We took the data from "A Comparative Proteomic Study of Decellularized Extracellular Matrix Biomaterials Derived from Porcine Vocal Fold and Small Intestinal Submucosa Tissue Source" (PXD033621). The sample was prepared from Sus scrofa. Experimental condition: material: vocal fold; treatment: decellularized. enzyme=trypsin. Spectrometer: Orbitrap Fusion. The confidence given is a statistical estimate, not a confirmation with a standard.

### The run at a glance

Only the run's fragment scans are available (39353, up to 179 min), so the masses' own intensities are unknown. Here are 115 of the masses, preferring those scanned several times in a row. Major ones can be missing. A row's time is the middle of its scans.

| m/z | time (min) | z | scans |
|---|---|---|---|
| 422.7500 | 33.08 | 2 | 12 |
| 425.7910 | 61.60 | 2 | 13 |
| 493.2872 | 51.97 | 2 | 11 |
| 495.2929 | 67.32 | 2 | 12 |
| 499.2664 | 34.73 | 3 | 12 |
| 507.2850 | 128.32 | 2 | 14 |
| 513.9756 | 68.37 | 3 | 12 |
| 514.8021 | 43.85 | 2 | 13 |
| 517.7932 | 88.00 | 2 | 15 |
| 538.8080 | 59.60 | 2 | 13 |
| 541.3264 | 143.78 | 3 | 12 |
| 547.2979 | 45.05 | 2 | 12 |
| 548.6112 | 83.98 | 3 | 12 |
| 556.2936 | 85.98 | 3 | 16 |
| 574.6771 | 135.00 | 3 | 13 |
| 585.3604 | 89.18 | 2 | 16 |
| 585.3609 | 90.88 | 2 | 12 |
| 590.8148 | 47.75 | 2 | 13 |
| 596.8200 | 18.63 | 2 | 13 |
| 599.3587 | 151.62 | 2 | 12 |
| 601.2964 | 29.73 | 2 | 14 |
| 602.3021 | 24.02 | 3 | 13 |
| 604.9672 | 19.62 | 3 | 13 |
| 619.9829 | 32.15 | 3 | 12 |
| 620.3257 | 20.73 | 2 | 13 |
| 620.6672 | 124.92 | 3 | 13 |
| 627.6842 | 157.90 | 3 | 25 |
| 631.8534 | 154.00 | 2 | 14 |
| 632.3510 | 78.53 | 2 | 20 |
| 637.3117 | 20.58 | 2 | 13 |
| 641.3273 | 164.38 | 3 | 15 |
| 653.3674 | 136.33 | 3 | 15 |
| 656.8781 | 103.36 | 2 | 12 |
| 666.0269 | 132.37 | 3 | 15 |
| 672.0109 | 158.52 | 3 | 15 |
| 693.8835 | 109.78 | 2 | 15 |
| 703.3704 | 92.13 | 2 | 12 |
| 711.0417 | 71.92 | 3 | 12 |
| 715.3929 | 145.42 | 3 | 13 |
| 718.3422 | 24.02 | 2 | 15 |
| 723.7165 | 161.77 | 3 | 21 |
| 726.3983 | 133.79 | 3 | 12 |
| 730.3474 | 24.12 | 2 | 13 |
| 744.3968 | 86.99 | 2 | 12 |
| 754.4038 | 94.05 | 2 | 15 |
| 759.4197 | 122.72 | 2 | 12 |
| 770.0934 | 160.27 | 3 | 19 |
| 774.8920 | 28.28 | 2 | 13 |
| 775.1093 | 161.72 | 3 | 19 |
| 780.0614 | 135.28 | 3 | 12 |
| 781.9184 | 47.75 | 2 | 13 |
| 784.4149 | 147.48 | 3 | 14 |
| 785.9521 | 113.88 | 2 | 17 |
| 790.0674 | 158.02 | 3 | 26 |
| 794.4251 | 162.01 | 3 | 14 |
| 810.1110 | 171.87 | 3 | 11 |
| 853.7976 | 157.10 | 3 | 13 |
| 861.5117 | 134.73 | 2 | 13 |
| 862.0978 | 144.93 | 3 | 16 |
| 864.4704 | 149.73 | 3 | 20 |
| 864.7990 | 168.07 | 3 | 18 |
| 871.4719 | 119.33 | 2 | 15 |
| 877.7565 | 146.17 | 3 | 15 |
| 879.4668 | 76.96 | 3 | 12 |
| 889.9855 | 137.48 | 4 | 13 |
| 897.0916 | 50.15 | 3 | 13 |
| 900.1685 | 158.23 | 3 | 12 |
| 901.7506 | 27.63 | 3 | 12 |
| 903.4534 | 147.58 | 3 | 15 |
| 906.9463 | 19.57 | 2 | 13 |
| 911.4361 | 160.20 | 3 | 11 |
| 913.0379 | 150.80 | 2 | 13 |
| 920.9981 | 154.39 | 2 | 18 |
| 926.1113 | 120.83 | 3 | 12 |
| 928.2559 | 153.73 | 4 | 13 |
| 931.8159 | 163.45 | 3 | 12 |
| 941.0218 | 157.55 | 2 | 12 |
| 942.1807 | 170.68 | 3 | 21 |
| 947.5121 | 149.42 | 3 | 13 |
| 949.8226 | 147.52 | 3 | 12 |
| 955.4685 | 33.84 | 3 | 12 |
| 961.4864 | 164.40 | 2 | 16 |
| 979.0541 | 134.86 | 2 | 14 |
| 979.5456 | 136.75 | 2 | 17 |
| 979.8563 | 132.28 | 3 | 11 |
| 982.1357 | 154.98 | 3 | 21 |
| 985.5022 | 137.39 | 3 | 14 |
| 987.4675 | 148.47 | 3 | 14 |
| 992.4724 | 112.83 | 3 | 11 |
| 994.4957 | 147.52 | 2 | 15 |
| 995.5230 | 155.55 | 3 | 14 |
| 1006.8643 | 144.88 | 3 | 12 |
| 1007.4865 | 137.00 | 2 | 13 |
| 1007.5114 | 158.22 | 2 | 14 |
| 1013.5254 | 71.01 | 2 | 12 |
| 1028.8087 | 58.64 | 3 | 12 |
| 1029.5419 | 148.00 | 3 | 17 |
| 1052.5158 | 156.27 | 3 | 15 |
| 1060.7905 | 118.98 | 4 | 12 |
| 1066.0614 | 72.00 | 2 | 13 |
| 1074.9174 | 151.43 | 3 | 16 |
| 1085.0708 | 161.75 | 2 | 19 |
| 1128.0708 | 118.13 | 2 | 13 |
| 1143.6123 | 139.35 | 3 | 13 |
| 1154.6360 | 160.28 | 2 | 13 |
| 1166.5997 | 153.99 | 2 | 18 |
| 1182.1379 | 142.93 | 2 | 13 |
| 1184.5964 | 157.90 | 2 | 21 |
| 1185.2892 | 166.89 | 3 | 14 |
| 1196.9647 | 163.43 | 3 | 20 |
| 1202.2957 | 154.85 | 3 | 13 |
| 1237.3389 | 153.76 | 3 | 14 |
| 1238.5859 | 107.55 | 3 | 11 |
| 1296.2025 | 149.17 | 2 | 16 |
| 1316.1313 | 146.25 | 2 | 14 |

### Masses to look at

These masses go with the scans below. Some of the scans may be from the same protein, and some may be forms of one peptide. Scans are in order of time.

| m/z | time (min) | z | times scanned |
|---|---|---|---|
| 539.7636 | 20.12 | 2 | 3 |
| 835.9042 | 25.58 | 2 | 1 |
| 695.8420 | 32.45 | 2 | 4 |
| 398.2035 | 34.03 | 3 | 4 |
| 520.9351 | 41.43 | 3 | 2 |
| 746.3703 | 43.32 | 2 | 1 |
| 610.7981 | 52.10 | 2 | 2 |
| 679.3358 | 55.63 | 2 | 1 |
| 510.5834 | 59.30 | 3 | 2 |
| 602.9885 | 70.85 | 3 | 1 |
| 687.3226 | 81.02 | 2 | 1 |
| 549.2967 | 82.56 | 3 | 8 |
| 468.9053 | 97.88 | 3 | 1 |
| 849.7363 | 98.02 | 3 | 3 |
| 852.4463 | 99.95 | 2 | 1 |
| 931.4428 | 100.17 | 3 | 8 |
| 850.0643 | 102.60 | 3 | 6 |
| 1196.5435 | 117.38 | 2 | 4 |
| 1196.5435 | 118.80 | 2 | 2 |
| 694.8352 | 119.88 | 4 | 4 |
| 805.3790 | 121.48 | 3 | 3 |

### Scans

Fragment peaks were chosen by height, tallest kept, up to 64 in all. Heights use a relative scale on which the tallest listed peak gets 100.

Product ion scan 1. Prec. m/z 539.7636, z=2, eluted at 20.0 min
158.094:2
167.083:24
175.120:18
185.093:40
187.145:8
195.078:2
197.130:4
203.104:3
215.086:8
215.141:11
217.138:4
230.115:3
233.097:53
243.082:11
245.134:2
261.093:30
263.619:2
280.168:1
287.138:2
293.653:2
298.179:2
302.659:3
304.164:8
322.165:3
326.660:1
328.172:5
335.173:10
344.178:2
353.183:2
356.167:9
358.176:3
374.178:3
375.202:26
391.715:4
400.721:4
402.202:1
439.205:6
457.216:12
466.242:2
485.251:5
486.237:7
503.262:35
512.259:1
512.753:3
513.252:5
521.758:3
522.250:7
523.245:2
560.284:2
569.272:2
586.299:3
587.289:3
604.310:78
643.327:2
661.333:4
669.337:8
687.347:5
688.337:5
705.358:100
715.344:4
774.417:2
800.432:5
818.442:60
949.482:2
Proposed sequence: EMLTTQAER (confidence 0.99)
From: MYL2 (MYL2, Q8MHY0)
Explained peaks:
175.120  y1 +R
304.164  y2 +E
375.202  y3 +A
503.262  y4 +Q
604.310  y5 +T
302.659  y5++
705.358  y6 +T
353.183  y6++
818.442  y7 +L
949.482  y8 +M
261.093  b2 +EM
374.178  b3 +L
158.094  y1-NH3
287.138  y2-NH3
358.176  y3-NH3
485.251  y4-H2O
486.237  y4-NH3
586.299  y5-H2O
587.289  y5-NH3
293.653  y5-H2O++
687.347  y6-H2O
688.337  y6-NH3
344.178  y6-H2O++
800.432  y7-H2O
400.721  y7-H2O++
466.242  y8-H2O++
243.082  b2-H2O
356.167  b3-H2O
457.216  b4-H2O
233.097  a2
185.093  internal TT-H2O
187.145  internal LT-CO
197.130  internal LT-H2O
203.104  internal TT
215.141  internal LT
217.138  internal ML-CO
230.115  internal TQ
245.134  internal ML
402.202  internal TTQA

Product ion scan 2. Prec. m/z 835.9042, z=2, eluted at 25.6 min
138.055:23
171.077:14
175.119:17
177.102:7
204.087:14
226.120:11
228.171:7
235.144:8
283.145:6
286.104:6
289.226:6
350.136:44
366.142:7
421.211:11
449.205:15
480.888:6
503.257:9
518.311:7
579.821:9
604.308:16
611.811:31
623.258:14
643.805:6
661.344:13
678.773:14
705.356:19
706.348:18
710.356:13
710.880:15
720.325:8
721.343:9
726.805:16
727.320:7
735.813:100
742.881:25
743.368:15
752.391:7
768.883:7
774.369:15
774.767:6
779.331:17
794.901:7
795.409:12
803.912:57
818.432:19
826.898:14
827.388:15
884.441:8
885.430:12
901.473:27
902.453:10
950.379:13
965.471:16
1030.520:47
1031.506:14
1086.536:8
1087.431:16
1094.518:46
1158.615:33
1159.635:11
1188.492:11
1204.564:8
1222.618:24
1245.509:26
Relative to scan 1, this peptide measures about 592.28 Da heavier. Shared peaks include scan 1's y1, y4, y5, y6 and y7.
Proposed sequence: ADYVKEM(ox)LTTQAER (confidence 0.99)
From: MYL2 (MYL2, Q8MHY0)
Explained peaks:
175.119  y1 +R
503.257  y4 +QAE
604.308  y5 +T
705.356  y6 +T
818.432  y7 +L
965.471  y8 +M(ox)
1094.518  y9 +E
1222.618  y10 +K
611.811  y10++
661.344  y11++ +V
742.881  y12++ +Y
350.136  b3 +ADY
449.205  b4 +V
706.348  b6 +KE
901.473  y8-CH4SO
1030.520  y9-CH4SO
1158.615  y10-CH4SO
710.880  y12-CH4SO++
421.211  a4
803.912  p-CH4SO++
826.898  p-H2O++
827.388  p-NH3++

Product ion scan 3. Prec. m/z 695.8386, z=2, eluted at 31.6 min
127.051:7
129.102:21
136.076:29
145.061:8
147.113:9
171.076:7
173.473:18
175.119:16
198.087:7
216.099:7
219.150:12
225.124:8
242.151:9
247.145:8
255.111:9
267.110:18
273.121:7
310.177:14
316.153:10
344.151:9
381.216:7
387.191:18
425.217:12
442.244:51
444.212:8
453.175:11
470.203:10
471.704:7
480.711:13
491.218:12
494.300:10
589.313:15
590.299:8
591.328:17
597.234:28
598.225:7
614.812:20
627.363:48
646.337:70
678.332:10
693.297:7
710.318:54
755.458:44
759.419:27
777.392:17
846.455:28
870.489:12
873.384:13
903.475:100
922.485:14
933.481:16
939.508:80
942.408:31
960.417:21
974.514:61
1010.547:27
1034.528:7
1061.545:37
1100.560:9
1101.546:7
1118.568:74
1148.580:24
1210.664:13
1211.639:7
Proposed sequence: GSQGSAGSIGFP(ox)GPR (confidence 0.70)
From: Collagen alpha-6(IV) chain isoform 3 (A0A480QW40), if the peptide is right
Explained peaks:
175.119  y1 +R
442.244  y4 +P(ox)GP
589.313  y5 +F
646.337  y6 +G
759.419  y7 +I
846.455  y8 +S
903.475  y9 +G
974.514  y10 +A
1061.545  y11 +S
1118.568  y12 +G
145.061  b2 +GS
273.121  b3 +Q
425.217  y4-NH3
1100.560  y12-H2O
1101.546  y12-NH3
614.812  y13-H2O++
127.051  b2-H2O
255.111  b3-H2O
470.203  b6-H2O
171.076  internal P(ox)G
198.087  internal SQ-H2O
216.099  internal SQ

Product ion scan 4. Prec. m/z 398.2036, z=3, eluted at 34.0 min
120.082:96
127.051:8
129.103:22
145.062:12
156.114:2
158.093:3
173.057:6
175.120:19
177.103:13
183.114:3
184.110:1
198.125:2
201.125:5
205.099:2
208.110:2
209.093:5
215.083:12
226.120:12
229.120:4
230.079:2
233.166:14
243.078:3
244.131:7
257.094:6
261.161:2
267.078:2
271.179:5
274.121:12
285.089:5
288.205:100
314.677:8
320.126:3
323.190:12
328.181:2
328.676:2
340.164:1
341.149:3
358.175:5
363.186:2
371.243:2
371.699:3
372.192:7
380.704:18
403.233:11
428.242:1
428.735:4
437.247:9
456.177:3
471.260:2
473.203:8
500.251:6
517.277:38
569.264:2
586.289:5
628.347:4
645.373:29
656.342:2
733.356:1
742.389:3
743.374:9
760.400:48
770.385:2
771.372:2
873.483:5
Proposed sequence: DGFIDKNDLR (confidence 0.99)
From: MYL2 (MYL2, Q8MHY0)
Explained peaks:
175.120  y1 +R
288.205  y2 +L
403.233  y3 +D
517.277  y4 +N
645.373  y5 +K
323.190  y5++
760.400  y6 +D
380.704  y6++
873.483  y7 +I
437.247  y7++
173.057  b2 +DG
320.126  b3 +F
158.093  y1-NH3
271.179  y2-NH3
500.251  y4-NH3
628.347  y5-NH3
314.677  y5-NH3++
742.389  y6-H2O
743.374  y6-NH3
371.699  y6-H2O++
372.192  y6-NH3++
428.242  y7-H2O++
428.735  y7-NH3++
145.062  a2
177.103  internal GF-CO
201.125  internal ID-CO
205.099  internal GF
229.120  internal ID
230.079  internal ND
233.166  internal FI-CO
244.131  internal DK
261.161  internal FI
358.175  internal DKN
471.260  internal IDKN
473.203  internal DKND
120.082  F immonium

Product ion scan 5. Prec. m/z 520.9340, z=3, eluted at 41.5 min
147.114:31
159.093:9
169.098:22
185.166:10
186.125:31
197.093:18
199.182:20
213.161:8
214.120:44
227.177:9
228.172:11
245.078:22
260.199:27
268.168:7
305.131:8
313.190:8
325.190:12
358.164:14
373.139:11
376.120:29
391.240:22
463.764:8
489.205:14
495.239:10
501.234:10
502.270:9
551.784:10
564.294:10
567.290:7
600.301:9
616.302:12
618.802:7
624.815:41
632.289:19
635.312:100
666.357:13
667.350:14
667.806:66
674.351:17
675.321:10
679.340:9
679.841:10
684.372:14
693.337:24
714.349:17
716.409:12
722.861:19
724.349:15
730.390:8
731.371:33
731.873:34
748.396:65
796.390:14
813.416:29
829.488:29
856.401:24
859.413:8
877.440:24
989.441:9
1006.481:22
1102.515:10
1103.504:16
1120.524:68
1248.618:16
Proposed sequence: VNVKNEEIDEMIK (confidence 0.99)
From: MYL2 (MYL2, Q8MHY0)
Explained peaks:
147.114  y1 +K
260.199  y2 +I
391.240  y3 +M
635.312  y5 +DE
748.396  y6 +I
877.440  y7 +E
1006.481  y8 +E
1120.524  y9 +N
1248.618  y10 +K
624.815  y10++
674.351  y11++ +V
731.371  y12++ +N
214.120  b2 +VN
313.190  b3 +V
684.372  b6 +KNE
813.416  b7 +E
502.270  y4-H2O
730.390  y6-H2O
1102.515  y9-H2O
1103.504  y9-NH3
616.302  y10-NH3++
722.861  y12-NH3++
197.093  b2-NH3
666.357  b6-H2O
667.350  b6-NH3
796.390  b7-NH3
186.125  a2
228.172  internal VK
245.078  internal DE
358.164  internal EID
373.139  internal NEE
376.120  internal DEM
489.205  internal IDEM
501.234  internal KNEE
731.873  y12++ M+1

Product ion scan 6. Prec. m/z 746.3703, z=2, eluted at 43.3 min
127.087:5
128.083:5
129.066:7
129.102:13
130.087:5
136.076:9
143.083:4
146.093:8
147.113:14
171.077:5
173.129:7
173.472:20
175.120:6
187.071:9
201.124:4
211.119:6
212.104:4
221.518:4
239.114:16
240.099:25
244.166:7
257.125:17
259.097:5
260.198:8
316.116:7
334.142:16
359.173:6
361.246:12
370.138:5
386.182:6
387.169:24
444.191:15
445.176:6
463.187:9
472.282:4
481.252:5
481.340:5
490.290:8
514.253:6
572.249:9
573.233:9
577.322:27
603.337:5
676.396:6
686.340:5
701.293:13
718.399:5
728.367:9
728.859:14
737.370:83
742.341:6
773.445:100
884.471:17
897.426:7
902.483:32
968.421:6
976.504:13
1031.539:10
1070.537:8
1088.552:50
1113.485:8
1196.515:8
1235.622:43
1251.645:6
Proposed sequence: QQFGEEPVSETLK (confidence 0.99)
From: Collagen alpha-6(IV) chain isoform 3 (A0A480QW40)
Explained peaks:
147.113  y1 +K
260.198  y2 +L
361.246  y3 +T
490.290  y4 +E
577.322  y5 +S
676.396  y6 +V
773.445  y7 +P
902.483  y8 +E
1031.539  y9 +E
1088.552  y10 +G
1235.622  y11 +F
257.125  b2 +QQ
129.102  y1-H2O
130.087  y1-NH3
472.282  y4-H2O
884.471  y8-H2O
1070.537  y10-H2O
239.114  b2-H2O
240.099  b2-NH3
386.182  b3-H2O
387.169  b3-NH3
444.191  b4-NH3
572.249  b5-H2O
573.233  b5-NH3
701.293  b6-H2O
1113.485  b10-H2O
737.370  p-H2O++
187.071  internal GE
316.116  internal GEE
334.142  internal FGE
463.187  internal FGEE
514.253  internal PVSET

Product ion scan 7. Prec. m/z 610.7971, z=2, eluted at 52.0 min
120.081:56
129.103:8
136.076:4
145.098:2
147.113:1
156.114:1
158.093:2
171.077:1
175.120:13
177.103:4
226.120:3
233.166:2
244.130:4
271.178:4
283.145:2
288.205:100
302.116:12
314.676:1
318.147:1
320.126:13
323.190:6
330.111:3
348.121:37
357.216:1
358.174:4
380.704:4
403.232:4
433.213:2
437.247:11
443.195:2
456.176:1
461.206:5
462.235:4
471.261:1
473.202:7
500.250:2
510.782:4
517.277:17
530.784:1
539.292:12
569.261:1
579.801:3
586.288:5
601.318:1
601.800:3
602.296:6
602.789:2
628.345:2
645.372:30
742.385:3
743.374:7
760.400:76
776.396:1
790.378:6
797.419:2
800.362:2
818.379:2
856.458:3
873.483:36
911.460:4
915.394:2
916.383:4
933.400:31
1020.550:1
Relative to scan 4, this peptide measures about 27.99 Da heavier. The peaks in common include that scan's y3, y4, y5, y5++, y6, y6++, y7 and y7++. Moved by the same mass: that scan's b3 to 348.121.
Proposed sequence: (fo)-DGFIDKNDLR (confidence 0.90)
From: MYL2 (MYL2, Q8MHY0)
Explained peaks:
175.120  y1 +R
288.205  y2 +L
403.232  y3 +D
517.277  y4 +N
645.372  y5 +K
323.190  y5++
760.400  y6 +D
380.704  y6++
873.483  y7 +I
437.247  y7++
1020.550  y8 +F
510.782  y8++
539.292  y9++ +G
348.121  b3 +(fo)-DGF
461.206  b4 +I
818.379  b7 +DKN
933.400  b8 +D
158.093  y1-NH3
271.178  y2-NH3
500.250  y4-NH3
628.345  y5-NH3
314.676  y5-NH3++
742.385  y6-H2O
743.374  y6-NH3
856.458  y7-NH3
330.111  b3-H2O
443.195  b4-H2O
800.362  b7-H2O
915.394  b8-H2O
916.383  b8-NH3
320.126  a3
433.213  a4
790.378  a7
601.800  p-H2O++
602.296  p-NH3++
244.130  internal DK
357.216  internal IDK
358.174  internal DKN
471.261  internal IDKN
473.202  internal DKND
120.081  F immonium

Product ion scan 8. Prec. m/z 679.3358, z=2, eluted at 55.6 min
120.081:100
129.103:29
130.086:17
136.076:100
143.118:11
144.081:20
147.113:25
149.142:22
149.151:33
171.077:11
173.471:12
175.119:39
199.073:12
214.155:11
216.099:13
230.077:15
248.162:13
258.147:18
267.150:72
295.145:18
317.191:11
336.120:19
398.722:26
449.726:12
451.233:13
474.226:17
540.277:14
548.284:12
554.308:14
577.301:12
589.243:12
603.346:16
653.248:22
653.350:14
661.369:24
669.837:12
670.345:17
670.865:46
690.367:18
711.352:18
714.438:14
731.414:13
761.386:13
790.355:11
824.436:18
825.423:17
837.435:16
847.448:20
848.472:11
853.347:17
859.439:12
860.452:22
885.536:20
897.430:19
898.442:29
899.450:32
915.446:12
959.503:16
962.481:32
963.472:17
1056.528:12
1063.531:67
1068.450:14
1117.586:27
Proposed sequence: FFTDDTQAALTK (confidence 0.90)
From: E3 UFM1-protein ligase 1 (UFL1, A0A4X1VI90)
Explained peaks:
147.113  y1 +K
248.162  y2 +T
847.448  y8
962.481  y9 +D
1063.531  y10 +T
295.145  b2 +FF
129.103  y1-H2O
130.086  y1-NH3
267.150  a2
120.081  F immonium

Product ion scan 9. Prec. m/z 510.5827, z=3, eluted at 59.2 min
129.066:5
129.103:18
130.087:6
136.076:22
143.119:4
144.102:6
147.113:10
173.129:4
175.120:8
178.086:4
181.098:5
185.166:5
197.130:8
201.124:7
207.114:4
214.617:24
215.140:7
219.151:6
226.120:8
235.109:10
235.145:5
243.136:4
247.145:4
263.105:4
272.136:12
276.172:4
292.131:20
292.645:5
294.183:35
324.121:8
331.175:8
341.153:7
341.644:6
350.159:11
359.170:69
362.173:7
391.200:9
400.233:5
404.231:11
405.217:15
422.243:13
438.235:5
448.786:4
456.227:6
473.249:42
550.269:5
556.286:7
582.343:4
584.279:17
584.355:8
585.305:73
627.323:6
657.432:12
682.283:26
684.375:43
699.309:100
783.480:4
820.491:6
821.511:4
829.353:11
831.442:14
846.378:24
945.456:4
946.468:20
Proposed sequence: RDSPQDFVYQFK (confidence 0.99)
From: Ig-like domain-containing protein (A0A8D1WYZ5)
Explained peaks:
147.113  y1 +K
294.183  y2 +F
422.243  y3 +Q
585.305  y4 +Y
684.375  y5 +V
831.442  y6 +F
946.468  y7 +D
391.200  y9+++ +PQ
272.136  b2 +RD
359.170  b3 +S
456.227  b4 +P
584.279  b5 +Q
292.645  b5++
699.309  b6 +D
350.159  b6++
846.378  b7 +F
945.456  b8 +V
129.103  y1-H2O
130.087  y1-NH3
276.172  y2-H2O
404.231  y3-H2O
405.217  y3-NH3
682.283  b6-NH3
341.644  b6-NH3++
829.353  b7-NH3
331.175  a3
556.286  a5
219.151  internal FV-CO
226.120  internal PQ
235.109  internal DF-CO
247.145  internal FV
263.105  internal DF
292.131  internal YQ
362.173  internal DFV
136.076  Y immonium

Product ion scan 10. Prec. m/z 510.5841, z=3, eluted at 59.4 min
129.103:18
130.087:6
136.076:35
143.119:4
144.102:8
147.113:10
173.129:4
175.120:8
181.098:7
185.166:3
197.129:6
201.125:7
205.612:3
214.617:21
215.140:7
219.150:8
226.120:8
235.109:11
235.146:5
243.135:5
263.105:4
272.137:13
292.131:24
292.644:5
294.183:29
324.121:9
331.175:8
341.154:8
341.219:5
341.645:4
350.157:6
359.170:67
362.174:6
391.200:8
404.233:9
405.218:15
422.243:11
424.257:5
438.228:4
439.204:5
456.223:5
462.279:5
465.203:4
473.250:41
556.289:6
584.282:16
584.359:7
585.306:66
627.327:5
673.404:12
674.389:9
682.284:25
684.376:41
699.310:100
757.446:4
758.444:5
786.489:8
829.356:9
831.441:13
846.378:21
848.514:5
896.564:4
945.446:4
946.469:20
The same precursor as scan 9 and at about the same time. Recurring here: scan 9's y1, y2, y3, y4, y5, y6, y7 and y9+++.
Proposed sequence: RDSPQDFVYQFK (confidence 0.99)
From: Ig-like domain-containing protein (A0A8D1WYZ5)
Explained peaks:
147.113  y1 +K
294.183  y2 +F
422.243  y3 +Q
585.306  y4 +Y
684.376  y5 +V
831.441  y6 +F
946.469  y7 +D
391.200  y9+++ +PQ
272.137  b2 +RD
359.170  b3 +S
456.223  b4 +P
584.282  b5 +Q
292.644  b5++
699.310  b6 +D
350.157  b6++
846.378  b7 +F
945.446  b8 +V
129.103  y1-H2O
130.087  y1-NH3
404.233  y3-H2O
405.218  y3-NH3
341.154  b3-H2O
682.284  b6-NH3
341.645  b6-NH3++
829.356  b7-NH3
331.175  a3
556.289  a5
226.120  internal PQ
235.109  internal DF-CO
263.105  internal DF
292.131  internal YQ
362.174  internal DFV
136.076  Y immonium

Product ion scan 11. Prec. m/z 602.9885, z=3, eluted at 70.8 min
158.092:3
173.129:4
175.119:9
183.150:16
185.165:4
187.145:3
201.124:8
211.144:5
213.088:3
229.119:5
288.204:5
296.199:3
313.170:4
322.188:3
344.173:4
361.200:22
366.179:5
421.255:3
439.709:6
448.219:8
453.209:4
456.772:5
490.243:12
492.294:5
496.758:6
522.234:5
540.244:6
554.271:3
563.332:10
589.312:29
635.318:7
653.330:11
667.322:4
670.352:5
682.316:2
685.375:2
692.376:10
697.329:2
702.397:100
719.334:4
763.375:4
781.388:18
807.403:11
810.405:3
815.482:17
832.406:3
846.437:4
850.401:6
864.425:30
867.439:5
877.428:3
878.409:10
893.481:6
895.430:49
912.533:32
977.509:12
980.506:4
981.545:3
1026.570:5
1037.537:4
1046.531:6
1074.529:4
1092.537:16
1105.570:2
Proposed sequence: VEHSSLQNPILVEWR (confidence 0.99)
From: a variant or close relative of Ig-like domain-containing protein (A0A8D1WYZ5)
Explained peaks:
175.119  y1 +R
361.200  y2 +W
490.243  y3 +E
589.312  y4 +V
702.397  y5 +L
815.482  y6 +I
912.533  y7 +P
456.772  y7++
1026.570  y8 +N
229.119  b2 +VE
366.179  b3 +H
453.209  b4 +S
540.244  b5 +S
653.330  b6 +L
781.388  b7 +Q
895.430  b8 +N
448.219  b8++
1105.570  b10 +PI
158.092  y1-NH3
344.173  y2-NH3
685.375  y5-NH3
522.234  b5-H2O
635.318  b6-H2O
763.375  b7-H2O
877.428  b8-H2O
878.409  b8-NH3
439.709  b8-NH3++
201.124  a2
867.439  a8
183.150  internal PI-CO
211.144  internal PI

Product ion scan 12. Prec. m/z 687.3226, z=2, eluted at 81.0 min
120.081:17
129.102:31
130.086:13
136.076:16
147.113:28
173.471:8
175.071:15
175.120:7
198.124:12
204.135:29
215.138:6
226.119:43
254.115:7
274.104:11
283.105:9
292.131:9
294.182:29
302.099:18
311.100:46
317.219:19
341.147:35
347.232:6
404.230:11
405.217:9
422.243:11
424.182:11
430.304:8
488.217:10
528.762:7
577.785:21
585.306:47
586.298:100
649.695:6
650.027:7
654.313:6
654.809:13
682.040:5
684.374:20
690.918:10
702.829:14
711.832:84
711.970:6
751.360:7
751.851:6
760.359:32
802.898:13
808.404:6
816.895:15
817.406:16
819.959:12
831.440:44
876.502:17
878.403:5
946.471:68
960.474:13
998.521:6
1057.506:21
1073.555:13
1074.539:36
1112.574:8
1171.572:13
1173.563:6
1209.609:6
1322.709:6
Relative to scan 9, the neutral mass is about 156.10 Da lighter. Shared peaks include that scan's y1, y2, y3, y4, y5, y6 and y7.
Proposed sequence: DSPQDFVYQFK (confidence 0.99)
From: Ig-like domain-containing protein (A0A8D1WYZ5)
Explained peaks:
147.113  y1 +K
294.182  y2 +F
422.243  y3 +Q
585.306  y4 +Y
684.374  y5 +V
831.440  y6 +F
946.471  y7 +D
1074.539  y8 +Q
1171.572  y9 +P
586.298  y9++
129.102  y1-H2O
130.086  y1-NH3
404.230  y3-H2O
405.217  y3-NH3
1057.506  y8-NH3
528.762  y8-H2O++
577.785  y9-NH3++
175.071  a2
198.124  internal PQ-CO
226.119  internal PQ
292.131  internal YQ
341.147  internal PQD
488.217  internal PQDF
120.081  F immonium
136.076  Y immonium

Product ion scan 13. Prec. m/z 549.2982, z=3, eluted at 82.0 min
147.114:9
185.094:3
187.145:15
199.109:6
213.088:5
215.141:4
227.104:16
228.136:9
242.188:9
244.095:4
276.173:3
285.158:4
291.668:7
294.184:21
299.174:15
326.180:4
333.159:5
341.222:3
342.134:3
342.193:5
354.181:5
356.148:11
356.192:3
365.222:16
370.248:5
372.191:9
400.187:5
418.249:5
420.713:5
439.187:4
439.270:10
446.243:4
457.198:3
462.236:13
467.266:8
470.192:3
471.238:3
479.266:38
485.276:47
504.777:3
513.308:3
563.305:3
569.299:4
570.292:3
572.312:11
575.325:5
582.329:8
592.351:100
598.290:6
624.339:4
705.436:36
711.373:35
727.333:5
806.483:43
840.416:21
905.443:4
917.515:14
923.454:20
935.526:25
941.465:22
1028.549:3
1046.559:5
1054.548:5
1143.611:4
Proposed sequence: LKGADPEETILNAFK (confidence 0.99)
From: MYL2 (MYL2, Q8MHY0)
Explained peaks:
147.114  y1 +K
294.184  y2 +F
365.222  y3 +A
479.266  y4 +N
592.351  y5 +L
705.436  y6 +I
806.483  y7 +T
935.526  y8 +E
242.188  b2 +LK
370.248  b4 +GA
485.276  b5 +D
582.329  b6 +P
291.668  b6++
711.373  b7 +E
356.192  b7++
840.416  b8 +E
420.713  b8++
941.465  b9 +T
471.238  b9++
1054.548  b10 +I
276.173  y2-H2O
462.236  y4-NH3
575.325  y5-NH3
917.515  y8-H2O
1046.559  y9-H2O
1143.611  y10-H2O
572.312  y10-H2O++
467.266  b5-H2O
923.454  b9-H2O
185.094  internal DP-CO
187.145  internal TI-CO
199.109  internal PE-CO
213.088  internal DP
215.141  internal TI
227.104  internal PE
228.136  internal LN
244.095  internal GAD
299.174  internal LNA
333.159  internal NAF
341.222  internal ILN
342.134  internal DPE
356.148  internal PEE
372.191  internal KGAD
446.243  internal LNAF
457.198  internal PEET

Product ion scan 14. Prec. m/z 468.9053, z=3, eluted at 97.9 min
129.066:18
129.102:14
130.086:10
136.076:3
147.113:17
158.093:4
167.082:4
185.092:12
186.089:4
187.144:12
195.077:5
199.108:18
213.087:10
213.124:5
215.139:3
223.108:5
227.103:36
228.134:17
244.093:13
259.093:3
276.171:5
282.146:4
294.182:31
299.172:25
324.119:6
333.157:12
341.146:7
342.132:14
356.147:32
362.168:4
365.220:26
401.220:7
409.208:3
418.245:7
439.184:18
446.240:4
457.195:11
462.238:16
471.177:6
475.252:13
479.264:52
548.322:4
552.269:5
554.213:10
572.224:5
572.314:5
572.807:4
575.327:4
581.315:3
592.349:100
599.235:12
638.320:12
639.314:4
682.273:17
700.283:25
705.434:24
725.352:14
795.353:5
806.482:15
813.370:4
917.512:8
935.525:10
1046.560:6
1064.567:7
Compared with scan 13, this peptide measures about 241.18 Da lighter. Shared peaks include that scan's y1, y2, y3, y4, y5, y6, y7 and y8. Shifted by that mass: scan 13's b4 to 129.066 (b2 here), b5 to 244.093 (b3 here), b6 to 341.146 (b4 here), b8 to 599.235 (b6 here), b9 to 700.283 (b7 here).
Proposed sequence: GADPEETILNAFK (confidence 0.99)
From: MYL2 (MYL2, Q8MHY0)
Explained peaks:
147.113  y1 +K
294.182  y2 +F
365.220  y3 +A
479.264  y4 +N
592.349  y5 +L
705.434  y6 +I
806.482  y7 +T
935.525  y8 +E
1064.567  y9 +E
581.315  y10++ +P
129.066  b2 +GA
244.093  b3 +D
341.146  b4 +P
599.235  b6 +EE
700.283  b7 +T
813.370  b8 +I
129.102  y1-H2O
130.086  y1-NH3
276.171  y2-H2O
462.238  y4-NH3
575.327  y5-NH3
917.512  y8-H2O
1046.560  y9-H2O
572.314  y10-H2O++
572.807  y10-NH3++
682.273  b7-H2O
795.353  b8-H2O
158.093  internal NA-CO
185.092  internal DP-CO
186.089  internal NA
187.144  internal TI-CO
199.108  internal PE-CO
213.087  internal DP
215.139  internal TI
227.103  internal PE
228.134  internal LN
259.093  internal EE
299.172  internal LNA
324.119  internal DPE-H2O
333.157  internal NAF
342.132  internal DPE
356.147  internal PEE
446.240  internal LNAF
457.195  internal PEET
471.177  internal DPEE

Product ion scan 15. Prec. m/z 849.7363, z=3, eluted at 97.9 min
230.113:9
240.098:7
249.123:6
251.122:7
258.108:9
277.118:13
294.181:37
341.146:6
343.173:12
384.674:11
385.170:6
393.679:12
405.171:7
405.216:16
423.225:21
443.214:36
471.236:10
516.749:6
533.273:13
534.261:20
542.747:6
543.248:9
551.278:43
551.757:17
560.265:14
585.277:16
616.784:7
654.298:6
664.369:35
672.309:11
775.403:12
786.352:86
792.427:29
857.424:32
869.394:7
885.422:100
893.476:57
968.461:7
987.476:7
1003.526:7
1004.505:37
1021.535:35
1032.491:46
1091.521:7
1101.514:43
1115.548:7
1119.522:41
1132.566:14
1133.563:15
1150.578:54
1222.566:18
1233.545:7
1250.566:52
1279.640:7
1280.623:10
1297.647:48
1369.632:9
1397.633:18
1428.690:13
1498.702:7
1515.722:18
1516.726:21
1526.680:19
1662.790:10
Proposed sequence: RADGANSNVFSMFEQTQIQEFK (confidence 0.99)
From: MYL2 (MYL2, Q8MHY0)
Explained peaks:
294.181  y2 +FK
423.225  y3 +E
664.369  y5 +IQ
792.427  y6 +Q
893.476  y7 +T
1021.535  y8 +Q
1150.578  y9 +E
1297.647  y10 +F
1428.690  y11 +M
1515.722  y12 +S
1662.790  y13 +F
343.173  b3 +RAD
471.236  b5 +GA
585.277  b6 +N
672.309  b7 +S
786.352  b8 +N
393.679  b8++
885.422  b9 +V
443.214  b9++
1032.491  b10 +F
516.749  b10++
1119.522  b11 +S
560.265  b11++
1250.566  b12 +M
1397.633  b13 +F
1526.680  b14 +E
405.216  y3-H2O
533.273  y4-H2O
534.261  y4-NH3
775.403  y6-NH3
1003.526  y8-H2O
1004.505  y8-NH3
1132.566  y9-H2O
1279.640  y10-H2O
1280.623  y10-NH3
1498.702  y12-NH3
654.298  b7-H2O
384.674  b8-H2O++
385.170  b8-NH3++
1101.514  b11-H2O
551.757  b11-NH3++
1233.545  b12-NH3
616.784  b12-H2O++
869.394  b16-H2O++
857.424  a9
1091.521  a11
1222.566  a12
1369.632  a13
230.113  internal QT
240.098  internal EQ-H2O
249.123  internal FE-CO
258.108  internal EQ
277.118  internal FE
1133.563  y9-H2O M+1
1516.726  y12 M+1

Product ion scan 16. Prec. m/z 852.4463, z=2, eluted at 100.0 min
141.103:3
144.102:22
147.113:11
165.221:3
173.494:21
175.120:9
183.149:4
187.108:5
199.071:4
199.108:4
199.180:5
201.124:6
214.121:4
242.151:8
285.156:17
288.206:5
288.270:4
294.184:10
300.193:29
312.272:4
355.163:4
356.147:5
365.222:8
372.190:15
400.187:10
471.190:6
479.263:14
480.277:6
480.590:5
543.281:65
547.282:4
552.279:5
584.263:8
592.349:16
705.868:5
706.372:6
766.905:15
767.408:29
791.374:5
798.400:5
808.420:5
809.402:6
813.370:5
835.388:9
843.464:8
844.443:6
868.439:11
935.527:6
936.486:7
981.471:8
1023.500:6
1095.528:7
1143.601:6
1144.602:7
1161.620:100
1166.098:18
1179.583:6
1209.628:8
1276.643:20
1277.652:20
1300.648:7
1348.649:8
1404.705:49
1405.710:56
Proposed sequence: LK(cm)GADPEETILNAFK (confidence 0.50)
From: MYL2 (MYL2, Q8MHY0), if the peptide is right
Explained peaks:
147.113  y1 +K
294.184  y2 +F
365.222  y3 +A
479.263  y4 +N
592.349  y5 +L
935.527  y8 +ETI
1161.620  y10 +PE
1276.643  y11 +D
1404.705  y13 +GA
300.193  b2 +LK(cm)
543.281  b5 +GAD
705.868  b13++
1143.601  y10-H2O
1144.602  y10-NH3
981.471  b9-H2O
1095.528  b10-NH3
356.147  internal PEE
706.372  b13++ M+1
1277.652  y11 M+1
1405.710  y13 M+1

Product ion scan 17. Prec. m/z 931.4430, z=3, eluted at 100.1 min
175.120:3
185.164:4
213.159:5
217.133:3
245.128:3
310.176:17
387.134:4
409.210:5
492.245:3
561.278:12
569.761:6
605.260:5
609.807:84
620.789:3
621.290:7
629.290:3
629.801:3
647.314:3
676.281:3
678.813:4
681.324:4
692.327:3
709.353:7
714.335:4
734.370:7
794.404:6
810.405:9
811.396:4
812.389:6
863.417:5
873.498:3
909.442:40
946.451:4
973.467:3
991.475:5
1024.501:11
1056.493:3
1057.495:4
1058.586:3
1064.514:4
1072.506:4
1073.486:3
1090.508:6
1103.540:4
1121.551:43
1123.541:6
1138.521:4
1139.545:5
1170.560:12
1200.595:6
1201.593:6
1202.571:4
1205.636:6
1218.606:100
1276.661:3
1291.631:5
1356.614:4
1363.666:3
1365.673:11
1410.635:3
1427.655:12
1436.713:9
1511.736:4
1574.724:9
Proposed sequence: FSKEEIEQM(ox)FAAFPPDVTGNLDYK (confidence 0.99)
From: MYL2 (MYL2, Q8MHY0)
Explained peaks:
310.176  y2 +YK
709.353  y6
810.405  y7 +T
1024.501  y9 +DV
1121.551  y10 +P
561.278  y10++
1218.606  y11 +P
609.807  y11++
1365.673  y12 +F
1436.713  y13 +A
492.245  b4
621.290  b5 +E
734.370  b6 +I
863.417  b7 +E
991.475  b8 +Q
1138.521  b9 +M(ox)
569.761  b9++
1356.614  b11 +FA
678.813  b11++
1427.655  b12 +A
714.335  b12++
1574.724  b13 +F
692.327  y6-NH3
1103.540  y10-H2O
1200.595  y11-H2O
973.467  b8-H2O
1363.666  b12-CH4SO
1410.635  b12-NH3
217.133  internal FP-CO
245.128  internal FP
409.210  internal PPDV
1201.593  y11-H2O M+1

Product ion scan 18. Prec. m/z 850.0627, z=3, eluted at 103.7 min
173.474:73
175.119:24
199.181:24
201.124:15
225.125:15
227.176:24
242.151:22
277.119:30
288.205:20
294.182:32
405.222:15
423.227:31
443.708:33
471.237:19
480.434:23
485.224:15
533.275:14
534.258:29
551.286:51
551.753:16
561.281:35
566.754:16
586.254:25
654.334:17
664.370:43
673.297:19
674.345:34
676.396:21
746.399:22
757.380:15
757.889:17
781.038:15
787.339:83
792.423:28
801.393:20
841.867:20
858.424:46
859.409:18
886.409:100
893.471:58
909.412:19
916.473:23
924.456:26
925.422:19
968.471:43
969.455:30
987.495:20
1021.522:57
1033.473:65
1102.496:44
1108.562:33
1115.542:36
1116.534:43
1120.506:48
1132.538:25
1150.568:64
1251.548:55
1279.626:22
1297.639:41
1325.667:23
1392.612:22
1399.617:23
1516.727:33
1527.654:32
Relative to scan 15, this peptide measures about 0.98 Da heavier. The peaks in common include scan 15's y2, y3, y5, y6, y7, y8, y9 and y10. Shifted by that mass, divided by the ion's charge: that scan's b6 to 586.254, b7 to 673.297, b8 to 787.339, b9 to 886.409, b9++ to 443.708.
Proposed sequence: RADGAN(deam)SNVFSMFEQTQIQEFK (confidence 0.95)
From: MYL2 (MYL2, Q8MHY0)
Explained peaks:
294.182  y2 +FK
423.227  y3 +E
551.286  y4 +Q
664.370  y5 +I
792.423  y6 +Q
893.471  y7 +T
1021.522  y8 +Q
1150.568  y9 +E
1297.639  y10 +F
471.237  b5
586.254  b6 +N(deam)
673.297  b7 +S
787.339  b8 +N
886.409  b9 +V
443.708  b9++
1033.473  b10 +F
1120.506  b11 +S
1251.548  b12 +M
1527.654  b14 +FE
533.275  y4-H2O
534.258  y4-NH3
1279.626  y10-H2O
1102.496  b11-H2O
551.753  b11-H2O++
242.151  internal QI
277.119  internal FE

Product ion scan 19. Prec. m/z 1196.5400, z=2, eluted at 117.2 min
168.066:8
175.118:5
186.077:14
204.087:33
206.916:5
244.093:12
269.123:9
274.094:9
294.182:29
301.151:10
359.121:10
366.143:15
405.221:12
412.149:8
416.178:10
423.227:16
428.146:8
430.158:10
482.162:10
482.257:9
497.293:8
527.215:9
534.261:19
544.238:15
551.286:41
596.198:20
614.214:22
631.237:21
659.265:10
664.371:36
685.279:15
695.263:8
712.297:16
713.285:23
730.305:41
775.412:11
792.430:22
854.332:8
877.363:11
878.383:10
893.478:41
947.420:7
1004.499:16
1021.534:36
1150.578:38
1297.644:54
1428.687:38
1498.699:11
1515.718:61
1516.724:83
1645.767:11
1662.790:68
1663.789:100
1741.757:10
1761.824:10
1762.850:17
Against scan 18, this peptide measures about 156.10 Da lighter. Shared peaks include scan 18's y3, y4, y5, y6, y7, y8, y9 and y10. Shifted by that mass: that scan's b6 to 430.158 (b5 here), b8 to 631.237 (b7 here), b9 to 730.305 (b8 here), b10 to 877.363 (b9 here).
Proposed sequence: ADGAN(deam)SNVFSMFEQTQIQEFK (confidence 0.95)
From: MYL2 (MYL2, Q8MHY0)
Explained peaks:
294.182  y2 +FK
423.227  y3 +E
551.286  y4 +Q
664.371  y5 +I
792.430  y6 +Q
893.478  y7 +T
1021.534  y8 +Q
1150.578  y9 +E
1297.644  y10 +F
1428.687  y11 +M
1515.718  y12 +S
1662.790  y13 +F
244.093  b3 +ADG
430.158  b5 +AN(deam)
631.237  b7 +SN
730.305  b8 +V
877.363  b9 +F
405.221  y3-H2O
534.261  y4-NH3
775.412  y6-NH3
1004.499  y8-NH3
1498.699  y12-NH3
1645.767  y13-NH3
412.149  b5-H2O
614.214  b7-NH3
712.297  b8-H2O
713.285  b8-NH3
301.151  internal SNV
359.121  internal DGAN(deam)
416.178  internal N(deam)SNV
1516.724  y12 M+1
1663.789  y13 M+1

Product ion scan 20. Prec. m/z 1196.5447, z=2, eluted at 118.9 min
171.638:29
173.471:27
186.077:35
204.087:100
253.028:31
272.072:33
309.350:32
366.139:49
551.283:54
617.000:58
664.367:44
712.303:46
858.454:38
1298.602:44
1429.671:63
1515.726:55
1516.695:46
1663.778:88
Proposed sequence: ADGANSNVFSMFEQTQ(deam)IQEFK (confidence 0.50) / ADGANSNVFSMFEQ(deam)TQIQEFK (confidence 0.35)
From: MYL2 (MYL2, Q8MHY0)
Explained peaks (first sequence):
551.283  y4
664.367  y5 +I
1429.671  y11
1516.695  y12 +S
1663.778  y13 +F
712.303  b8-NH3

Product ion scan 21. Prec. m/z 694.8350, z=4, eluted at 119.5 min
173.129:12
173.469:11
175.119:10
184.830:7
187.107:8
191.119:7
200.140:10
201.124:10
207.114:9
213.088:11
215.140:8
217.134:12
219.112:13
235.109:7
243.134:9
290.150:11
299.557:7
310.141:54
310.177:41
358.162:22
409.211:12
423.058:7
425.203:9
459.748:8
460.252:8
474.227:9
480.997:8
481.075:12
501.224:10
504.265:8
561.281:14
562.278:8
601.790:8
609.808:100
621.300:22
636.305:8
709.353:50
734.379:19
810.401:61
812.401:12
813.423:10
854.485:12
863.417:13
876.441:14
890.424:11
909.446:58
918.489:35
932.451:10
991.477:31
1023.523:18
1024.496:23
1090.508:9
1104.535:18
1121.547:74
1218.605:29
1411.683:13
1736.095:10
Compared with scan 17, this peptide measures about 16.00 Da lighter. The peaks in common include that scan's y2, y6, y7, y9, y10, y10++, y11 and y11++. Shifted by that mass: that scan's b12 to 1411.683.
Proposed sequence: FSKEEIEQMFAAFPPDVTGNLDYK (confidence 0.99)
From: MYL2 (MYL2, Q8MHY0)
Explained peaks:
310.177  y2 +YK
425.203  y3 +D
709.353  y6 +GNL
810.401  y7 +T
1024.496  y9 +DV
1121.547  y10 +P
561.281  y10++
1218.605  y11 +P
609.808  y11++
235.109  b2 +FS
621.300  b5 +KEE
734.379  b6 +I
863.417  b7 +E
991.477  b8 +Q
1411.683  b12
1104.535  y10-NH3
474.227  b4-H2O
207.114  a2
173.129  internal VT-CO
191.119  internal FA-CO
201.124  internal VT
213.088  internal PD
215.140  internal EI-CO
219.112  internal FA
243.134  internal EI
290.150  internal FAA
310.141  internal PPD
409.211  internal PPDV
501.224  internal EEIE

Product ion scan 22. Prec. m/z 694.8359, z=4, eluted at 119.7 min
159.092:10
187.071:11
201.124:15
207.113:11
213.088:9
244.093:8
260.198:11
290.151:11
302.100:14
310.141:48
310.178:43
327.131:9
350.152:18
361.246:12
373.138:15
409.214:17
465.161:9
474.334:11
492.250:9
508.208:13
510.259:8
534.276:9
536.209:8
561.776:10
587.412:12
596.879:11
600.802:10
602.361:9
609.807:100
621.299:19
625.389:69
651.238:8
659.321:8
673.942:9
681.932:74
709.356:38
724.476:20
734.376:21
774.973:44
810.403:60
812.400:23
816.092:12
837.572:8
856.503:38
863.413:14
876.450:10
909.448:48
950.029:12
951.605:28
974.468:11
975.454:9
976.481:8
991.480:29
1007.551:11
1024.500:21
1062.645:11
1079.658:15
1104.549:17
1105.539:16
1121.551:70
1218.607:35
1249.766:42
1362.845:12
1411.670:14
Same precursor as scan 21 and at about the same time. Recurring here: that scan's b12, y2, y6, y7, y9, y10, y11 and y11++.
Proposed sequence: FSKEEIEQMFAAFPPDVTGNLDYK (confidence 0.99)
From: MYL2 (MYL2, Q8MHY0)
Explained peaks:
310.178  y2 +YK
709.356  y6
810.403  y7 +T
1024.500  y9 +DV
1121.551  y10 +P
1218.607  y11 +P
609.807  y11++
492.250  b4
734.376  b6 +EI
863.413  b7 +E
991.480  b8 +Q
1411.670  b12
600.802  y11-H2O++
975.454  b17-NH3++
207.113  a2
290.151  internal FAA
310.141  internal PPD
510.259  internal PPDVT
Probably mixed in: ADGEYWLGLQNLHLLTLK, charge 3, m/z 695.38; its peaks: b2 187.071, b3 244.093, y2 260.198, y3 361.246, b4 373.138, y4 474.334, y5 587.412, y6 724.476, y8 951.605, y9 1079.658, y11 1249.766

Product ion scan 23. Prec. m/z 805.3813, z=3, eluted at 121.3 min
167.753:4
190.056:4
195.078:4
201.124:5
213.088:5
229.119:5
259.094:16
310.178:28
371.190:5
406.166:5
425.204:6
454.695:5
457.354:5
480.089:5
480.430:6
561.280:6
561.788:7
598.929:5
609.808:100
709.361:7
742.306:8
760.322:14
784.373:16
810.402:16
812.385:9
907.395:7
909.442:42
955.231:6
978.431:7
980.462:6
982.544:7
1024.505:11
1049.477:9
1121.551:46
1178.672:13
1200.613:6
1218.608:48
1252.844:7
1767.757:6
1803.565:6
Compared with scan 21, the neutral mass is about 362.19 Da lighter. Shared peaks include scan 21's y3, y6, y7, y9, y10, y10++, y11 and y11++. Moved by the same mass: that scan's b12 to 1049.477 (b9 here).
Proposed sequence: EEIEQMFAAFPPDVTGNLDYK (confidence 0.99)
From: MYL2 (MYL2, Q8MHY0)
Explained peaks:
310.178  y2 +YK
425.204  y3 +D
709.361  y6 +GNL
810.402  y7 +T
1024.505  y9 +DV
1121.551  y10 +P
561.280  y10++
1218.608  y11 +P
609.808  y11++
259.094  b2 +EE
760.322  b6
907.395  b7 +F
978.431  b8 +A
1049.477  b9 +A
742.306  b6-H2O
201.124  internal VT
213.088  internal PD
229.119  internal LD

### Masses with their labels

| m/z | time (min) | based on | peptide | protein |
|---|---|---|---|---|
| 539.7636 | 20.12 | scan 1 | EMLTTQAER | MYL2 |
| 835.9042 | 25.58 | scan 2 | ADYVKEM(ox)LTTQAER | MYL2 |
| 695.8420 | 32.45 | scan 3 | GSQGSAGSIGFP(ox)GPR (uncertain) | Collagen alpha-6(IV) chain isoform 3 (A0A480QW40), if the peptide is right |
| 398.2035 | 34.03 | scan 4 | DGFIDKNDLR | MYL2 |
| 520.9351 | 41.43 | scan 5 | VNVKNEEIDEMIK | MYL2 |
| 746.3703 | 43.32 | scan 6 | QQFGEEPVSETLK | Collagen alpha-6(IV) chain isoform 3 (A0A480QW40) |
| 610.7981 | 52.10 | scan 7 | (fo)-DGFIDKNDLR | MYL2 |
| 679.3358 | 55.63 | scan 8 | FFTDDTQAALTK | UFL1 |
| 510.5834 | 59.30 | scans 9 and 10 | RDSPQDFVYQFK | Ig-like domain-containing protein (A0A8D1WYZ5) |
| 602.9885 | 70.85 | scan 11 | VEHSSLQNPILVEWR | a variant or close relative of Ig-like domain-containing protein (A0A8D1WYZ5) |
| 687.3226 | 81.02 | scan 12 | DSPQDFVYQFK | Ig-like domain-containing protein (A0A8D1WYZ5) |
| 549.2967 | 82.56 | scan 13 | LKGADPEETILNAFK | MYL2 |
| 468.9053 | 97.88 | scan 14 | GADPEETILNAFK | MYL2 |
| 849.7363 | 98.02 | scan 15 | RADGANSNVFSMFEQTQIQEFK | MYL2 |
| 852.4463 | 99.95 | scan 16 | LK(cm)GADPEETILNAFK (only a guess) | MYL2, if the peptide is right |
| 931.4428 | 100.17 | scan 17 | FSKEEIEQM(ox)FAAFPPDVTGNLDYK | MYL2 |
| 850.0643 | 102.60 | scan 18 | RADGAN(deam)SNVFSMFEQTQIQEFK | MYL2 |
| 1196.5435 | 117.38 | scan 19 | ADGAN(deam)SNVFSMFEQTQIQEFK | MYL2 |
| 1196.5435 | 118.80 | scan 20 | ADGANSNVFSMFEQTQ(deam)IQEFK (site uncertain) | MYL2 |
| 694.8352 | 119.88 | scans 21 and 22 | FSKEEIEQMFAAFPPDVTGNLDYK | MYL2 |
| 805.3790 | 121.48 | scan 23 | EEIEQMFAAFPPDVTGNLDYK | MYL2 |

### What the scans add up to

- Scans 1, 2, 4, 5, 7, 13, 14, 15, 17, 18, 19, 20, 21, 22 and 23: 10 peptides of MYL2 (MYL2, Q8MHY0). These scans cover residues 9-30, 41-50, 59-71, 90-104 and 116-153 of its 166 residues. Scan 16 may belong here too.
- Scans 9, 10, 11 and 12: 3 peptides of Ig-like domain-containing protein (A0A8D1WYZ5) or of its close relatives.